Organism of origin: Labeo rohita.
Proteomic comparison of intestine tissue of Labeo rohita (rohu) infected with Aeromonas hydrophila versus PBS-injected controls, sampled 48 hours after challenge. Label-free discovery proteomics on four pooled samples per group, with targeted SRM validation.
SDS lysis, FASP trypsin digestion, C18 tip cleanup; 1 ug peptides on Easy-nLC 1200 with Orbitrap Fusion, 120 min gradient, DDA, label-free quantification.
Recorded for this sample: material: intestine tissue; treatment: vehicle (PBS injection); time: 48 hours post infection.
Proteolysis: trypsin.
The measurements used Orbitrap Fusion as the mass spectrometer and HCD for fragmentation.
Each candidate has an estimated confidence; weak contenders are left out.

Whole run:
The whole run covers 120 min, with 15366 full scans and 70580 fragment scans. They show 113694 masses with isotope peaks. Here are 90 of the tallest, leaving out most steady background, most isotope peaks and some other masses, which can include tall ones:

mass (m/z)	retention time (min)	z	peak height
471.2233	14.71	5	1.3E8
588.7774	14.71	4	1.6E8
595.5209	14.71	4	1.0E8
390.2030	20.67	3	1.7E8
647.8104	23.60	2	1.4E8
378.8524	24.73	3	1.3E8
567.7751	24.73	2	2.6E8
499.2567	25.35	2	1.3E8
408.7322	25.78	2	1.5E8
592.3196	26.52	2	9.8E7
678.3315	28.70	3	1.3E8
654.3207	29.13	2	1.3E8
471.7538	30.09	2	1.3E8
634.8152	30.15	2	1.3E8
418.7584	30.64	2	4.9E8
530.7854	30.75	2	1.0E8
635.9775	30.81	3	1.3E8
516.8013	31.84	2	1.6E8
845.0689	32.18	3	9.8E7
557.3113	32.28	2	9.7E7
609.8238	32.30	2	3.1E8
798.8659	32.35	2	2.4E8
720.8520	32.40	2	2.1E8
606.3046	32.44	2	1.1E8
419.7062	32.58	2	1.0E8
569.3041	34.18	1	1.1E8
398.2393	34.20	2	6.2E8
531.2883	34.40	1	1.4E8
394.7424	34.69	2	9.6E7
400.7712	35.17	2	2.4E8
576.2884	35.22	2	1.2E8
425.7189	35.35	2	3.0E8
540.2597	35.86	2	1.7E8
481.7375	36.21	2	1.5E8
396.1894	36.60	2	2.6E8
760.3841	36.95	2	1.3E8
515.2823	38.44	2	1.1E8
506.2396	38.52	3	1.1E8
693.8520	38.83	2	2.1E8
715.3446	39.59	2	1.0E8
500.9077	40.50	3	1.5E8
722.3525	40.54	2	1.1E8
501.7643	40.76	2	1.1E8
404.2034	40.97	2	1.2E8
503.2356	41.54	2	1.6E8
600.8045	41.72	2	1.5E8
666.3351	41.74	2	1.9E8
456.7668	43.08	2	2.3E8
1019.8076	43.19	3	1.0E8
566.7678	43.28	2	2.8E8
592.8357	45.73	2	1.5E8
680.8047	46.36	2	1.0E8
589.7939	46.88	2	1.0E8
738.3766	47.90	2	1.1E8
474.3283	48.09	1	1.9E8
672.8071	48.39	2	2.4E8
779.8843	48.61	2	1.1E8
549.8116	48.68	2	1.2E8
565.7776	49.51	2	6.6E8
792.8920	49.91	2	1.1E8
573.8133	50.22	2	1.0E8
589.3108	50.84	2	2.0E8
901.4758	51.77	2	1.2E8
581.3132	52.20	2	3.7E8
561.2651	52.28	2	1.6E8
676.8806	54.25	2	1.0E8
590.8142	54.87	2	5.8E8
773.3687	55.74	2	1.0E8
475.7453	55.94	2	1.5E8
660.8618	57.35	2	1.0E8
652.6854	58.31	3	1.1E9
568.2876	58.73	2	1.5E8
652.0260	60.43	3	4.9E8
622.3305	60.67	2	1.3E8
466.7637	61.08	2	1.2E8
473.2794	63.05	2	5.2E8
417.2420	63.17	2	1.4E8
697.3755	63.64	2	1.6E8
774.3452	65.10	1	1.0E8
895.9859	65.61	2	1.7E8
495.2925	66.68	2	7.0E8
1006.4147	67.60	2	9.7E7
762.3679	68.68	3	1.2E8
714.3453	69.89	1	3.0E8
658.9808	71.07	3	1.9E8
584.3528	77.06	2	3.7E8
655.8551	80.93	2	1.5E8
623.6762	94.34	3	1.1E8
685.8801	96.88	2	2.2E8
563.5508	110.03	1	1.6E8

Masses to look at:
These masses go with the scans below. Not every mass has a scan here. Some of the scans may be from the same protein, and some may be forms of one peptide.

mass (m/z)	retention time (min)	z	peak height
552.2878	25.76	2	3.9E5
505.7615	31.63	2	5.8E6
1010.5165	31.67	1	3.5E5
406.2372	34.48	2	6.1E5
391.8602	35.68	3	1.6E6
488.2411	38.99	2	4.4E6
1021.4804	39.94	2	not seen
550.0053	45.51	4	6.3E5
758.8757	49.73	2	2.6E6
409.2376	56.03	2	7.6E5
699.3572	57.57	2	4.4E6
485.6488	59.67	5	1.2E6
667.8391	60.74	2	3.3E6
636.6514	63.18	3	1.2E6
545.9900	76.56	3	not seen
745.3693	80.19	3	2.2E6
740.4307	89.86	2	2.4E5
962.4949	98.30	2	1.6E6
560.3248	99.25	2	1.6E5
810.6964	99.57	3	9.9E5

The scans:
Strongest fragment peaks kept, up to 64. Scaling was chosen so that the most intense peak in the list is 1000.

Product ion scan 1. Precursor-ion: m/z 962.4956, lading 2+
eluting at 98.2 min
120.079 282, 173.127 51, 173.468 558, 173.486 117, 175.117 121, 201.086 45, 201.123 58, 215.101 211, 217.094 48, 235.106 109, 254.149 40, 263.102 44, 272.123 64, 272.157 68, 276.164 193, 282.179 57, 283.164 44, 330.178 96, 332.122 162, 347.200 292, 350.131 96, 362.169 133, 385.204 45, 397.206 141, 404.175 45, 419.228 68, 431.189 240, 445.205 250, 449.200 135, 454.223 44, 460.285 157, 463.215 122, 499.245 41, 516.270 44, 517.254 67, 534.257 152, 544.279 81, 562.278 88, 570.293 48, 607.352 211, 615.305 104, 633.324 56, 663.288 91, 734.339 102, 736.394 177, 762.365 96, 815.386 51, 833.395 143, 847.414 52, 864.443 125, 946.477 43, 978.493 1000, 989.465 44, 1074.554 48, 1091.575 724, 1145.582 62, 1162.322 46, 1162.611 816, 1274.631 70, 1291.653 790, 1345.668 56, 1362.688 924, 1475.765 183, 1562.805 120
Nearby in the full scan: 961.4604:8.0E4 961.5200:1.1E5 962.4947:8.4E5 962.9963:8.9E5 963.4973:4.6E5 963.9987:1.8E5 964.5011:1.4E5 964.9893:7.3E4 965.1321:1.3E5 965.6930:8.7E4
Explained peaks: 175.117 is y1 | 276.164 is y2 | 347.200 is y3 | 460.285 is y4 | 607.352 is y5 | 736.394 is y6 | 864.443 is y7 | 978.493 is y8 | 1091.575 is y9 | 1162.611 is y10 | 1291.653 is y11 | 1362.688 is y12 | 1475.765 is y13 | 1562.805 is y14 | 215.101 is b2 | 362.169 is b3 | 449.200 is b4 | 562.278 is b5 | 633.324 is b6 | 762.365 is b7 | 833.395 is b8 | 946.477 is b9 | 330.178 is y3-NH3 | 847.414 is y7-NH3 | 1074.554 is y9-NH3 | 1145.582 is y10-NH3 | 1274.631 is y11-NH3 | 1345.668 is y12-NH3 | 431.189 is b4-H2O | 544.279 is b5-H2O | 615.305 is b6-H2O | 815.386 is b8-H2O | 173.127 is internal SL-CO | 201.086 is internal AE | 201.123 is internal SL | 217.094 is internal FS-H2O | 235.106 is internal FS | 254.149 is internal SLA-H2O | 263.102 is internal DF | 272.123 is internal AEA | 272.157 is internal SLA | 332.122 is internal DFS-H2O | 350.131 is internal DFS | 385.204 is internal LAEA | 419.228 is internal FSLA | 463.215 is internal DFSL | 120.079 is immonium F
Matches:
1. VDFSLAEAINQEFLATR, confident
From: Peripherin (ROHU_029982, A0A498M1K6)

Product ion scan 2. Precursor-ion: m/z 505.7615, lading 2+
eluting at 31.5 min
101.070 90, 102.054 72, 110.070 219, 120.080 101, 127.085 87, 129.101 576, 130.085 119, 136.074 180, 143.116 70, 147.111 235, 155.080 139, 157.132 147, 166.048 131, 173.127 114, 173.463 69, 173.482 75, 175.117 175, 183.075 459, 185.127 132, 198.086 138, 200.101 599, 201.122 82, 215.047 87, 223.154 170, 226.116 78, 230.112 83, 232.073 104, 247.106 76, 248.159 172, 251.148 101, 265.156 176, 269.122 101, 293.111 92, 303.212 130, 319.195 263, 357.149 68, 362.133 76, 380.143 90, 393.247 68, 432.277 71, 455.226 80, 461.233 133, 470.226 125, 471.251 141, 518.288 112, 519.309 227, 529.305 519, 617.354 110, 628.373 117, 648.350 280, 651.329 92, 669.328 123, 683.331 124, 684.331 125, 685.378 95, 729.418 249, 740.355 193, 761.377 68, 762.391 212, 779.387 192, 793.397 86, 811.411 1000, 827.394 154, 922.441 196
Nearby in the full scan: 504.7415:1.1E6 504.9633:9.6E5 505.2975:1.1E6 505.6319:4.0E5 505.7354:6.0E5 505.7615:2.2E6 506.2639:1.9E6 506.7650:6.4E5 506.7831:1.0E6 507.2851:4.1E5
Explained peaks: 147.111 is y1 | 248.159 is y2 | 319.195 is y3 | 432.277 is y4 | 519.309 is y5 | 648.350 is y6 | 811.411 is y7 | 200.101 is b2 | 129.101 is y1-H2O | 130.085 is y1-NH3 | 793.397 is y7-H2O | 922.441 is y8-NH3 | 461.233 is y8-H2O^2 | 183.075 is b2-NH3 | 362.133 is internal YES-H2O | 380.143 is internal YES | 101.070 is immonium Q | 102.054 is immonium E | 136.074 is immonium Y
Matches:
1. AQYESIATK, confident
From: Peripherin (ROHU_029982, A0A498M1K6)

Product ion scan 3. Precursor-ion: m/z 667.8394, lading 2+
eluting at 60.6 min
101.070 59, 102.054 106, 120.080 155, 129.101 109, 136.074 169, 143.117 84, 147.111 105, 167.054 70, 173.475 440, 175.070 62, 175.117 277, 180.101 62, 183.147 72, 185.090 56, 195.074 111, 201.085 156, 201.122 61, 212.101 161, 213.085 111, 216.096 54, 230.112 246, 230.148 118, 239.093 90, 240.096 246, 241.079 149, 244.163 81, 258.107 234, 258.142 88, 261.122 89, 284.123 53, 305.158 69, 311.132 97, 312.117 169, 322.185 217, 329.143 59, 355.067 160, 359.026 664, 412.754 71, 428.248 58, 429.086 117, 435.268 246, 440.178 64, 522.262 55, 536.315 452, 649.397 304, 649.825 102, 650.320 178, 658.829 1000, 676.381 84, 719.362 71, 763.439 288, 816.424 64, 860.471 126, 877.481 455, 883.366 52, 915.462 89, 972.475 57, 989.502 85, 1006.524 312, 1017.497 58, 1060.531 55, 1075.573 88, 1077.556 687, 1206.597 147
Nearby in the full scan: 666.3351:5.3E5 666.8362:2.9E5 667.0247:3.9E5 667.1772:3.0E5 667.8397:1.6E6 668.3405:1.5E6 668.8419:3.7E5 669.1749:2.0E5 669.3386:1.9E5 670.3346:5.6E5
Explained peaks: 175.117 is y1 | 322.185 is y2 | 435.268 is y3 | 536.315 is y4 | 649.397 is y5 | 763.439 is y6 | 877.481 is y7 | 1006.524 is y8 | 1077.556 is y9 | 1206.597 is y10 | 258.107 is b2 | 329.143 is b3 | 305.158 is y2-NH3 | 989.502 is y8-NH3 | 1060.531 is y9-NH3 | 240.096 is b2-H2O | 241.079 is b2-NH3 | 311.132 is b3-H2O | 312.117 is b3-NH3 | 440.178 is b4-H2O | 883.366 is b8-NH3 | 101.070 is a1 | 230.112 is a2 | 658.829 is precursor-H2O^2 | 201.085 is internal EA | 102.054 is immonium E | 120.080 is immonium F
Matches:
1. QEAENNLTLFR, confident
From: Peripherin (ROHU_029982, A0A498M1K6)

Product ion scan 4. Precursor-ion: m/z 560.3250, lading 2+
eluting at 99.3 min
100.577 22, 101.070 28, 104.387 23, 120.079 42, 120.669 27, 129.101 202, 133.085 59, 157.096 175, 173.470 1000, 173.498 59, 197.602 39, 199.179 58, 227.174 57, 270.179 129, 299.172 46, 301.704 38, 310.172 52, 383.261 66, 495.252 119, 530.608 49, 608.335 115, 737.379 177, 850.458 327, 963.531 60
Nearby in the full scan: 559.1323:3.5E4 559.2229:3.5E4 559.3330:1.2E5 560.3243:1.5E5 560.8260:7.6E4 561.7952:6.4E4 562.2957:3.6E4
Explained peaks: 310.172 is y2 | 495.252 is y4 | 608.335 is y5 | 737.379 is y6 | 850.458 is y7 | 157.096 is b1 | 270.179 is b2 | 383.261 is b3 | 129.101 is a1 | 199.179 is internal IL-CO | 227.174 is internal IL | 101.070 is immonium Q
Matches:
1. [Carbamyl]-LILELGQYK, fairly confident
From: Peripherin (ROHU_029982, A0A498M1K6)

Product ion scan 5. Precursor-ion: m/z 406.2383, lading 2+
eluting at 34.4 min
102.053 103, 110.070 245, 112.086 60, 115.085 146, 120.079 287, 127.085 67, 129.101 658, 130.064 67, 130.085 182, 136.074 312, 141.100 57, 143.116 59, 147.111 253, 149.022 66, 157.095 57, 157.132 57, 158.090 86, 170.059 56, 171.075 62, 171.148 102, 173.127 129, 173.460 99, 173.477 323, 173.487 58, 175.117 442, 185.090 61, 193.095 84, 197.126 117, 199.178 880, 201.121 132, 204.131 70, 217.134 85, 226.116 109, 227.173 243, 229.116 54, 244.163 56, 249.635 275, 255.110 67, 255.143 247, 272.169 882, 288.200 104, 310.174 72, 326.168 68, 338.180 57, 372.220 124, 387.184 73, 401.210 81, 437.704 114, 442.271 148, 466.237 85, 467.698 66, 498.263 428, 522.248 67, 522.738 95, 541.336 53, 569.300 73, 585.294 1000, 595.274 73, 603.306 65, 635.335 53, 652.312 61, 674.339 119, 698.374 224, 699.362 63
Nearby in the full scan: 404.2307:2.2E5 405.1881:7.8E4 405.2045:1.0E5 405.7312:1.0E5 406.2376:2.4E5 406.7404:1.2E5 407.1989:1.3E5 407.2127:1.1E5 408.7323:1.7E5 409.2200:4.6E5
Explained peaks: 175.117 is y1 | 272.169 is y2 | 401.210 is y3 | 498.263 is y4 | 249.635 is y4^2 | 585.294 is y5 | 698.374 is y6 | 227.173 is b2 | 158.090 is y1-NH3 | 255.143 is y2-NH3 | 199.178 is a2 | 157.095 is internal SP-CO | 173.127 is internal LS-CO | 185.090 is internal SP | 201.121 is internal LS | 102.053 is immonium E | 112.086 is immonium R-NH3
Matches:
1. LLSPEPR, confident
From: Methylmalonyl-CoA epimerase, mitochondrial (ROHU_034152, A0A498L6Z5)

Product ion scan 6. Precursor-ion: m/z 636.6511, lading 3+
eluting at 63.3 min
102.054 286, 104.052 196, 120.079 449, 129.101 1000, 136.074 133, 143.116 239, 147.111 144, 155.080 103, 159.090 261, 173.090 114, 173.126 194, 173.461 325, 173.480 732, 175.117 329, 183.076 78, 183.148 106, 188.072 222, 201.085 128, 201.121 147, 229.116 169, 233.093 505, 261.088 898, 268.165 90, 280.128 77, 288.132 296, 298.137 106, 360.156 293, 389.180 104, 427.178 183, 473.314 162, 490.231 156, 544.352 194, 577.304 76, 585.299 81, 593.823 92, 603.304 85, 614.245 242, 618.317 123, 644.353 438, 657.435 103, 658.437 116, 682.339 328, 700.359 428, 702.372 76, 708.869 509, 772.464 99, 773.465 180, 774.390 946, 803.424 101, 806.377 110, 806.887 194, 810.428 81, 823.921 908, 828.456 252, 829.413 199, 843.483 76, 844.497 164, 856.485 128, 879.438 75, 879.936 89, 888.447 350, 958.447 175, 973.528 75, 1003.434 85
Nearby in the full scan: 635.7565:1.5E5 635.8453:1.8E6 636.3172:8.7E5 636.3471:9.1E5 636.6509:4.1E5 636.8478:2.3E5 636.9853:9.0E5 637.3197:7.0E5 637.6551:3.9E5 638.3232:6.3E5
Explained peaks: 175.117 is y1 | 856.485 is y8 | 593.823 is y11^2 | 644.353 is y12^2 | 708.869 is y13^2 | 774.390 is y14^2 | 823.921 is y15^2 | 888.447 is y16^2 | 261.088 is b2 | 360.156 is b3 | 700.359 is y13-NH3^2 | 879.438 is y16-H2O^2 | 879.936 is y16-NH3^2 | 233.093 is a2 | 155.080 is internal TA-H2O | 173.090 is internal TA | 201.121 is internal EV-CO | 229.116 is internal EV | 102.054 is immonium E | 104.052 is immonium M
Matches:
1. MEVMETSSRPDLTAALR isolated at M+1, confident
From: Peripherin (ROHU_029982, A0A498M1K6)

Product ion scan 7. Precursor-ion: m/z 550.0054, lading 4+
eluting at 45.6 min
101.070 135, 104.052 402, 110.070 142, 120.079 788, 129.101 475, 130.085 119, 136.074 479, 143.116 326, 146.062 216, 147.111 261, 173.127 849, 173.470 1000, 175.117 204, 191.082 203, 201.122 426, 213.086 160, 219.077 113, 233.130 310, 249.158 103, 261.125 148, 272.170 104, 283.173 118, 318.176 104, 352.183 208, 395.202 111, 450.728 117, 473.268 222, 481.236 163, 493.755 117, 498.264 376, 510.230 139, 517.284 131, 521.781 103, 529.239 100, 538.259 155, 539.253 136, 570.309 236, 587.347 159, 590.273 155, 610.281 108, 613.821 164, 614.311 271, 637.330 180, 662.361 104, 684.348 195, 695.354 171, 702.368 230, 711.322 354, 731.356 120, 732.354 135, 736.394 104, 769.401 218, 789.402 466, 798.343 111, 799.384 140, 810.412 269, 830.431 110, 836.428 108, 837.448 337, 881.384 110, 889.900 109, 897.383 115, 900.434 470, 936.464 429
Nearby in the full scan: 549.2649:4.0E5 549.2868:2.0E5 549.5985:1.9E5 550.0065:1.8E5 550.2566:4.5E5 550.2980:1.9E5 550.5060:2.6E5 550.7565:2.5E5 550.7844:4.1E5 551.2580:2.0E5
Explained peaks: 147.111 is y1 | 587.347 is y6 | 702.368 is y7 | 789.402 is y8 | 395.202 is y8^2 | 936.464 is y9 | 889.900 is y18^2 | 219.077 is b2 | 129.101 is y1-H2O | 130.085 is y1-NH3 | 570.309 is y6-NH3 | 684.348 is y7-H2O | 881.384 is y18-NH3^2 | 191.082 is a2 | 283.173 is internal PGK | 101.070 is immonium Q | 104.052 is immonium M | 110.070 is immonium H | 120.079 is immonium F
Matches:
1. MSSIGGHSGDFGQFSDTGPGKK, fairly confident
From: Peripherin (ROHU_029982, A0A498M1K6)

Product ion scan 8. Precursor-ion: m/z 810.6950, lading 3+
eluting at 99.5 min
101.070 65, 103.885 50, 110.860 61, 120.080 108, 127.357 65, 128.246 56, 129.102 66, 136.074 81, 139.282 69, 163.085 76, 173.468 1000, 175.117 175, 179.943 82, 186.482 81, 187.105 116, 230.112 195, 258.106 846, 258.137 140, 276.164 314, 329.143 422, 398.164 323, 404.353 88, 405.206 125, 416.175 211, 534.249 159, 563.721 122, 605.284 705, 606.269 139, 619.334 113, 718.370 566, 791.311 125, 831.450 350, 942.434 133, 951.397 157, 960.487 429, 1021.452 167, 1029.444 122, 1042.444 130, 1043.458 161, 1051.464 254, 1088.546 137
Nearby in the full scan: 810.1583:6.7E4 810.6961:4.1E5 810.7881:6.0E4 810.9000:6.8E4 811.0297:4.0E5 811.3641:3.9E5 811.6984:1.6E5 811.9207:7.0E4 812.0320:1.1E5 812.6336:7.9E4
Explained peaks: -
Matches: not identified

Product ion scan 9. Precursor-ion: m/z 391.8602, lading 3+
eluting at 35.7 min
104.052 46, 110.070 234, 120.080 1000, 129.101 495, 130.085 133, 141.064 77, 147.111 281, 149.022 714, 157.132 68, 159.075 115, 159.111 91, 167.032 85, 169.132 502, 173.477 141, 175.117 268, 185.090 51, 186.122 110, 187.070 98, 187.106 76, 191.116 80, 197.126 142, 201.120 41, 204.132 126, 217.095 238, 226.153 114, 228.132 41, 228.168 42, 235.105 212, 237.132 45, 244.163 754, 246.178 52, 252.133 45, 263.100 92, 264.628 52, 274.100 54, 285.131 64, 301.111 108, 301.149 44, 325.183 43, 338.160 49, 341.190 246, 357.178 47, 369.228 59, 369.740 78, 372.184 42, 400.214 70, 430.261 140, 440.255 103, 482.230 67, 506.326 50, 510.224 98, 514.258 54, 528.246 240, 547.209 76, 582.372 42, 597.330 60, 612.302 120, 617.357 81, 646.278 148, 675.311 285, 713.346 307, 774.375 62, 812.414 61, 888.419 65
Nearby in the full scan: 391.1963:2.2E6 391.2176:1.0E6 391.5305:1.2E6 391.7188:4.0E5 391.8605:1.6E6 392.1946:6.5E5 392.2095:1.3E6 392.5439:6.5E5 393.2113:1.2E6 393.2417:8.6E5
Explained peaks: 175.117 is y1 | 528.246 is y4 | 264.628 is y4^2 | 675.311 is y5 | 338.160 is y5^2 | 774.375 is y6 | 888.419 is y7 | 129.101 is a2 | 301.111 is internal GEN | 110.070 is immonium H | 120.080 is immonium F
Matches:
1. VGENVFHTDR, confident
From: NADH dehydrogenase [ubiquinone] 1 alpha subcomplex subunit 13 (ROHU_023235, A0A498N1W8)

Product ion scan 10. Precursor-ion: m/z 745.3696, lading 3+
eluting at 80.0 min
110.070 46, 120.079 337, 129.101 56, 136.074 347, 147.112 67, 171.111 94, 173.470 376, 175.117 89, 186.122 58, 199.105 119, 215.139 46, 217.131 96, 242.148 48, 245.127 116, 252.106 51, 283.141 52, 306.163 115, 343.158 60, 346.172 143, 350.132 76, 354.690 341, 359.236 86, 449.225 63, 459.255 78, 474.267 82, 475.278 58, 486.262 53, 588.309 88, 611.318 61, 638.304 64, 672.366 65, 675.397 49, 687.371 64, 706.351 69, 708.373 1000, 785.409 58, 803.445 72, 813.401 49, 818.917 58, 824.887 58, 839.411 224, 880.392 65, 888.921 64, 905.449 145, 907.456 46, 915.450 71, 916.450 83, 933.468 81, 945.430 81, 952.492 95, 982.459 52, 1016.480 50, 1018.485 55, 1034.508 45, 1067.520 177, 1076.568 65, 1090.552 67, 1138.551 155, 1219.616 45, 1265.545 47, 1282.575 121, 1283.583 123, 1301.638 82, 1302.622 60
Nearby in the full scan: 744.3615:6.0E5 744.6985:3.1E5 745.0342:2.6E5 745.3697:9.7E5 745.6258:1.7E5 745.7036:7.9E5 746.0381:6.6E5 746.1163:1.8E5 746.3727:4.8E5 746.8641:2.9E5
Explained peaks: 175.117 is y1 | 359.236 is y3 | 474.267 is y4 | 611.318 is y5 | 306.163 is y5^2 | 708.373 is y6 | 354.690 is y6^2 | 839.411 is y7 | 952.492 is y8 | 1067.520 is y9 | 1138.551 is y10 | 1018.485 is y18^2 | 199.105 is b2 | 346.172 is b3 | 459.255 is b4 | 933.468 is b9 | 1282.575 is b12 | 915.450 is b9-H2O | 1265.545 is b12-NH3 | 171.111 is a2 | 217.131 is internal PF-CO | 242.148 is internal LQ | 245.127 is internal PF | 350.132 is internal YAD | 486.262 is internal PFLQ | 110.070 is immonium H | 120.079 is immonium F | 136.074 is immonium Y | 916.450 is b9-H2O+i | 1283.583 is b12+i
Matches:
1. TPFLQSGTTYADLMPHDLAR, confident
From: Trifunctional enzyme subunit beta, mitochondrial (ROHU_016346, A0A498NK83)

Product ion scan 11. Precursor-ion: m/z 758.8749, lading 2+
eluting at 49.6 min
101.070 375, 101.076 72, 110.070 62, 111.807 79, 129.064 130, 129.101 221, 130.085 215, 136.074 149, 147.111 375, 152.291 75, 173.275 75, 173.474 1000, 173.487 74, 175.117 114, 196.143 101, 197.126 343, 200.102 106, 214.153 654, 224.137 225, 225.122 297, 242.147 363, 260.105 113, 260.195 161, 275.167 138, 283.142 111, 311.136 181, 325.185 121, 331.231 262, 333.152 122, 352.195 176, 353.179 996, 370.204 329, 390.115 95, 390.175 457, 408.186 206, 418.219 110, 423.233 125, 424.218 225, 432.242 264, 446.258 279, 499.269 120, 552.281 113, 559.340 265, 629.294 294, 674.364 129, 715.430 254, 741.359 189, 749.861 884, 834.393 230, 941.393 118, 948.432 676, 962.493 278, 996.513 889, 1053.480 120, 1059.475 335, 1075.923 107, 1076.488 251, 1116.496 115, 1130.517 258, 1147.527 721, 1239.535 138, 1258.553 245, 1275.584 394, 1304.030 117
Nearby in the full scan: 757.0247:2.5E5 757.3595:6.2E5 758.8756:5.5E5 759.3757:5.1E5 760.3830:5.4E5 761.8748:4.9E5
Explained peaks: 147.111 is y1 | 260.195 is y2 | 331.231 is y3 | 446.258 is y4 | 559.340 is y5 | 674.364 is y6 | 834.393 is y7 | 948.432 is y8 | 1076.488 is y9 | 1147.527 is y10 | 1275.584 is y11 | 242.147 is b2 | 370.204 is b3 | 129.101 is y1-H2O | 130.085 is y1-NH3 | 1059.475 is y9-NH3 | 1258.553 is y11-NH3 | 629.294 is y11-H2O^2 | 224.137 is b2-H2O | 225.122 is b2-NH3 | 352.195 is b3-H2O | 353.179 is b3-NH3 | 423.233 is b4-H2O | 424.218 is b4-NH3 | 1239.535 is b11-H2O | 101.070 is a1 | 214.153 is a2 | 749.861 is precursor-H2O^2 | 200.102 is internal QA
Matches:
1. QLQAQNC[Carbamidomethyl]DIDALK, confident
From: Peripherin (ROHU_029982, A0A498M1K6)

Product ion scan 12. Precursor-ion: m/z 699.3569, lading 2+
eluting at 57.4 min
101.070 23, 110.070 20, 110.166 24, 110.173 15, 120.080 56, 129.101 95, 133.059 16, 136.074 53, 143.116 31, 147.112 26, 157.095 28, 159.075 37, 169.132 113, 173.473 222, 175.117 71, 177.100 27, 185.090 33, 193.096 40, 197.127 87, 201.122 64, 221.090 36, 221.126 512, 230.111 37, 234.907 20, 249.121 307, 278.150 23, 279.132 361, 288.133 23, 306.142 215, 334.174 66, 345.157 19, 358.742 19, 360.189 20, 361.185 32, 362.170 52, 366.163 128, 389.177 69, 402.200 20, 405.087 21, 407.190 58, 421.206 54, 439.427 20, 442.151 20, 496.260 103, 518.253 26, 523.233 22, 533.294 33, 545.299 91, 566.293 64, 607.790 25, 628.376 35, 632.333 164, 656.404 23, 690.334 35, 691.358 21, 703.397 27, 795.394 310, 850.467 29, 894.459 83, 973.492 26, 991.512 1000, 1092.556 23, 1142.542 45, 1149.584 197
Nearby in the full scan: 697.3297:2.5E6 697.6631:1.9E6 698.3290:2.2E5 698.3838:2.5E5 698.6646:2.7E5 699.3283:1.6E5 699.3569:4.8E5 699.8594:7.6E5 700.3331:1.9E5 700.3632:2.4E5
Explained peaks: 175.117 is y1 | 545.299 is y5 | 632.333 is y6 | 795.394 is y7 | 894.459 is y8 | 991.512 is y9 | 496.260 is y9^2 | 1092.556 is y10 | 1149.584 is y11 | 249.121 is b2 | 306.142 is b3 | 407.190 is b4 | 566.293 is y11-H2O^2 | 288.133 is b3-H2O | 389.177 is b4-H2O | 221.126 is a2 | 278.150 is a3 | 157.095 is internal SP-CO | 159.075 is internal GT | 169.132 is internal PV-CO | 185.090 is internal SP | 197.127 is internal PV | 360.189 is internal PVY | 120.080 is immonium F | 136.074 is immonium Y
Matches:
1. TFGTPVYSPVSSR, confident
From: Peripherin (ROHU_029982, A0A498M1K6)

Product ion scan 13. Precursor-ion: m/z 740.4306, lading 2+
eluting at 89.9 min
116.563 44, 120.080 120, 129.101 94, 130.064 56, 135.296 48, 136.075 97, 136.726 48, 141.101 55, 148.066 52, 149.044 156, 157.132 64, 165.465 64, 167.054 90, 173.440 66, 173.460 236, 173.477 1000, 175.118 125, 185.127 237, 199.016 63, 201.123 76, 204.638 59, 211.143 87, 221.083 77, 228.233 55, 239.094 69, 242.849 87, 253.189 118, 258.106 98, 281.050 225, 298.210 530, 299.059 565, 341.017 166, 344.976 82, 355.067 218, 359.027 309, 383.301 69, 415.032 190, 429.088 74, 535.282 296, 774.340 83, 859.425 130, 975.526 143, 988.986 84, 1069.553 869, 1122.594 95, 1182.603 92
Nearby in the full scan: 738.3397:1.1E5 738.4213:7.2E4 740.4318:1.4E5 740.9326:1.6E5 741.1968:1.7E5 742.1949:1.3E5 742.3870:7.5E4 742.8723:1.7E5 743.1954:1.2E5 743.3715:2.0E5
Explained peaks: 175.118 is y1 | 859.425 is y7 | 1069.553 is y9 | 535.282 is y9^2 | 185.127 is b2 | 298.210 is b3 | 157.132 is a2
Matches:
1. IALLPLLQAEQDR, fairly confident
From: NADH dehydrogenase [ubiquinone] 1 alpha subcomplex subunit 13 (ROHU_023235, A0A498N1W8)

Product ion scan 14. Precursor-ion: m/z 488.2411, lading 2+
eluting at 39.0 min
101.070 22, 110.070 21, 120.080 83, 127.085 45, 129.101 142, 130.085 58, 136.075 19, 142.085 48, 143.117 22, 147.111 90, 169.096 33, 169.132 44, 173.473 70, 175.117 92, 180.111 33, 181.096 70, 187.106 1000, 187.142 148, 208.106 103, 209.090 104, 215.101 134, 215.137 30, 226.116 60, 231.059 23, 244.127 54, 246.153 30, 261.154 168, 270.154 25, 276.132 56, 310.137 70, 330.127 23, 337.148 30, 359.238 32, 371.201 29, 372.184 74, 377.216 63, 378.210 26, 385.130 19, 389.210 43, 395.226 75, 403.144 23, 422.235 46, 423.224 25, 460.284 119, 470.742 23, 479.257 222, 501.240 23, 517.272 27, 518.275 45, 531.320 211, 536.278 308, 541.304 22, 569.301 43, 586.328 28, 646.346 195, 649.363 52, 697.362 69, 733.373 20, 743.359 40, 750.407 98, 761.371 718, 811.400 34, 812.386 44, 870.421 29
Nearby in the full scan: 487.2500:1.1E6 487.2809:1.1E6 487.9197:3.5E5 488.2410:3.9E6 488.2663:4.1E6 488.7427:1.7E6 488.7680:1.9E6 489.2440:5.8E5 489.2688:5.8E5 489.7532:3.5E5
Explained peaks: 175.117 is y1 | 246.153 is y2 | 359.238 is y3 | 460.284 is y4 | 531.320 is y5 | 646.346 is y6 | 761.371 is y7 | 215.101 is b2 | 330.127 is b3 | 743.359 is y7-H2O | 372.184 is y7-H2O^2 | 187.106 is a2 | 187.142 is internal TL-CO | 215.137 is internal TL | 231.059 is internal DD | 403.144 is internal DDAT
Matches:
1. DVDDATLAR, confident
From: Peripherin (ROHU_029982, A0A498M1K6)

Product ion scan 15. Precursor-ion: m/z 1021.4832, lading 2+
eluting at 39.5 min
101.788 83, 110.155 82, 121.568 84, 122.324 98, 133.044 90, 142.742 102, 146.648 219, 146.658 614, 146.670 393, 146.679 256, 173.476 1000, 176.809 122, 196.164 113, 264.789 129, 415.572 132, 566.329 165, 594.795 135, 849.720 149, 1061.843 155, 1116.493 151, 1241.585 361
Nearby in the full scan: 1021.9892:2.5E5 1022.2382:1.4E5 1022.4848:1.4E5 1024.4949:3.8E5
Explained peaks: -
Matches: not identified

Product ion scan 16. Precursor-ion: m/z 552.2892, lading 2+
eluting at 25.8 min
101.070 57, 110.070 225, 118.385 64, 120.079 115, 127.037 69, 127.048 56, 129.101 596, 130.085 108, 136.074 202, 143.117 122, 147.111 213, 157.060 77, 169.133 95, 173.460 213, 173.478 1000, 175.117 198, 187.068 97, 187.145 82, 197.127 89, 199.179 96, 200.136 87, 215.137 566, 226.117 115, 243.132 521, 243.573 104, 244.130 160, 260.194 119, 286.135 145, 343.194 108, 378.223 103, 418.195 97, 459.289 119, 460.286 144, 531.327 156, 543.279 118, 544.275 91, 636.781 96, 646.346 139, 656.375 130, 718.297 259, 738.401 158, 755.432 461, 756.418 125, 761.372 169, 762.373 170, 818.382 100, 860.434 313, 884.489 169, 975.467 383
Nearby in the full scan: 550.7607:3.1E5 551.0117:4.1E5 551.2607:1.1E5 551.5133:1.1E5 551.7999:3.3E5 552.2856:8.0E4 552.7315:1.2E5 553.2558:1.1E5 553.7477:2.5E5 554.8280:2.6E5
Compared with scan 14, this peptide measures about 128.10 Da heavier. The peaks in common include that scan's y1, y4, y6 and y7. Shifted by that mass: scan 14's b2 to 343.194 (b3 here).
Explained peaks: 175.117 is y1 | 460.286 is y4 | 646.346 is y6 | 761.372 is y7 | 860.434 is y8 | 975.467 is y9 | 244.130 is b2 | 343.194 is b3 | 226.117 is b2-H2O | 543.279 is precursor-H2O^2
Matches:
1. KDVDDATLAR, confident
From: Peripherin (ROHU_029982, A0A498M1K6)

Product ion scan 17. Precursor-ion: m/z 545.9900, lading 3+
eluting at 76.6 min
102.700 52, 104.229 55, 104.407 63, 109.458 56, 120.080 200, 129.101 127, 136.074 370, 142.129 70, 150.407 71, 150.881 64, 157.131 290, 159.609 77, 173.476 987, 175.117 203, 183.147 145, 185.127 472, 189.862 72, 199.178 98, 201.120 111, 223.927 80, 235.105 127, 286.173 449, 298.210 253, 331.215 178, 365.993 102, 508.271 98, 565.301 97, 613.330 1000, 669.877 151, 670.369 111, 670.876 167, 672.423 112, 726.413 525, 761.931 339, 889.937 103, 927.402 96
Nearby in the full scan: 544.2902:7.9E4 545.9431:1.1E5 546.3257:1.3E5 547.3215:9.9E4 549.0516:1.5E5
Compared with scan 13, this peptide measures about 156.10 Da heavier. The peaks in common include that scan's b2, b3 and y1. Moved by the same mass, divided by the ion's charge: scan 13's y9^2 to 613.330 (y10^2 here).
Explained peaks: 175.117 is y1 | 331.215 is y2 | 613.330 is y10^2 | 669.877 is y11^2 | 726.413 is y12^2 | 761.931 is y13^2 | 185.127 is b2 | 298.210 is b3 | 157.131 is a2
Matches:
1. IALLPLLQAEQDRR, confident
From: NADH dehydrogenase [ubiquinone] 1 alpha subcomplex subunit 13 (ROHU_023235, A0A498N1W8)

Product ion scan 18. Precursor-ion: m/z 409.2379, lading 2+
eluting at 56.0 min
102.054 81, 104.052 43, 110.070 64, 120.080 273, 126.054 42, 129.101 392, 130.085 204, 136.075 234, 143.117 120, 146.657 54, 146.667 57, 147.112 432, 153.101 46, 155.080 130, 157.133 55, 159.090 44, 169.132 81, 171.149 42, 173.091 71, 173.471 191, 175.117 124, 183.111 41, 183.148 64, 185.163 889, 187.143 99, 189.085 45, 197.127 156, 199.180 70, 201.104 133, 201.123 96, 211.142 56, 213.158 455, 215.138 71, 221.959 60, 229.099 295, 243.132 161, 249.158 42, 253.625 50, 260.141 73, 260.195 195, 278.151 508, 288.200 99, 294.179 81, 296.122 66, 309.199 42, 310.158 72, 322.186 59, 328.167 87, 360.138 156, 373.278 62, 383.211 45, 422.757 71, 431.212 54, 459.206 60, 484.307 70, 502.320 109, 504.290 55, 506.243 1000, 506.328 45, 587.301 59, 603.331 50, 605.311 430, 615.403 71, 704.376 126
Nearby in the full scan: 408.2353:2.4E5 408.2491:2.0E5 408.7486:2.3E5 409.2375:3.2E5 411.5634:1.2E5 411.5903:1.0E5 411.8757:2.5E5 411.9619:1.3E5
Explained peaks: 147.112 is y1 | 278.151 is y2 | 506.243 is y4 | 253.625 is y4^2 | 605.311 is y5 | 704.376 is y6 | 213.158 is b2 | 129.101 is y1-H2O | 130.085 is y1-NH3 | 260.141 is y2-H2O | 185.163 is a2 | 169.132 is internal VP-CO | 197.127 is internal VP | 201.104 is internal PM-CO | 229.099 is internal PM | 328.167 is internal VPM | 360.138 is internal PMM | 459.206 is internal VPMM | 104.052 is immonium M
Matches:
1. IVVPMMK, fairly confident
From: Peripherin (ROHU_029982, A0A498M1K6)

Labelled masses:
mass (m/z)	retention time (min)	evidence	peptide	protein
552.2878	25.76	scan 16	KDVDDATLAR	Peripherin (A0A498M1K6)
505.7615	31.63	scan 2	AQYESIATK	Peripherin (A0A498M1K6)
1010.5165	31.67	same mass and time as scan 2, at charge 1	AQYESIATK	Peripherin (A0A498M1K6)
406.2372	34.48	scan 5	LLSPEPR	Methylmalonyl-CoA epimerase, mitochondrial (A0A498L6Z5)
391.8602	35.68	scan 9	VGENVFHTDR	NADH dehydrogenase [ubiquinone] 1 alpha subcomplex subunit 13 (A0A498N1W8)
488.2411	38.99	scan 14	DVDDATLAR	Peripherin (A0A498M1K6)
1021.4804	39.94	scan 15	unassigned	-
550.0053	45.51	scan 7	MSSIGGHSGDFGQFSDTGPGKK	Peripherin (A0A498M1K6)
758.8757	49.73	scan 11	QLQAQNC[Carbamidomethyl]DIDALK	Peripherin (A0A498M1K6)
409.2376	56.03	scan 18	IVVPMMK	Peripherin (A0A498M1K6)
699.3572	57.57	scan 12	TFGTPVYSPVSSR	Peripherin (A0A498M1K6)
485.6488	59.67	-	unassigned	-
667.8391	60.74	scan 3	QEAENNLTLFR	Peripherin (A0A498M1K6)
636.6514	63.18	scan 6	MEVMETSSRPDLTAALR isolated at M+1	Peripherin (A0A498M1K6)
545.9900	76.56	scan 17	IALLPLLQAEQDRR	NADH dehydrogenase [ubiquinone] 1 alpha subcomplex subunit 13 (A0A498N1W8)
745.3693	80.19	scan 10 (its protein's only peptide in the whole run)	TPFLQSGTTYADLMPHDLAR	Trifunctional enzyme subunit beta, mitochondrial (A0A498NK83) (rests on one peptide)
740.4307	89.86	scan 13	IALLPLLQAEQDR	NADH dehydrogenase [ubiquinone] 1 alpha subcomplex subunit 13 (A0A498N1W8)
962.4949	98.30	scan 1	VDFSLAEAINQEFLATR	Peripherin (A0A498M1K6)
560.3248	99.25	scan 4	[Carbamyl]-LILELGQYK	Peripherin (A0A498M1K6)
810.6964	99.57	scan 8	unassigned	-

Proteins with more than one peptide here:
- Scans 1, 2, 3, 4, 6, 7, 11, 12, 14, 16 and 18: 11 peptides of Peripherin (ROHU_029982, A0A498M1K6). These scans cover residues 13-25, 58-74, 105-113, 174-194, 233-249, 253-261, 301-313 and 390-418 of its 456 residues.
- Scans 9, 13 and 17: 3 peptides of NADH dehydrogenase [ubiquinone] 1 alpha subcomplex subunit 13 (ROHU_023235, A0A498N1W8). These scans cover residues 69-82 and 106-115 of its 368 residues.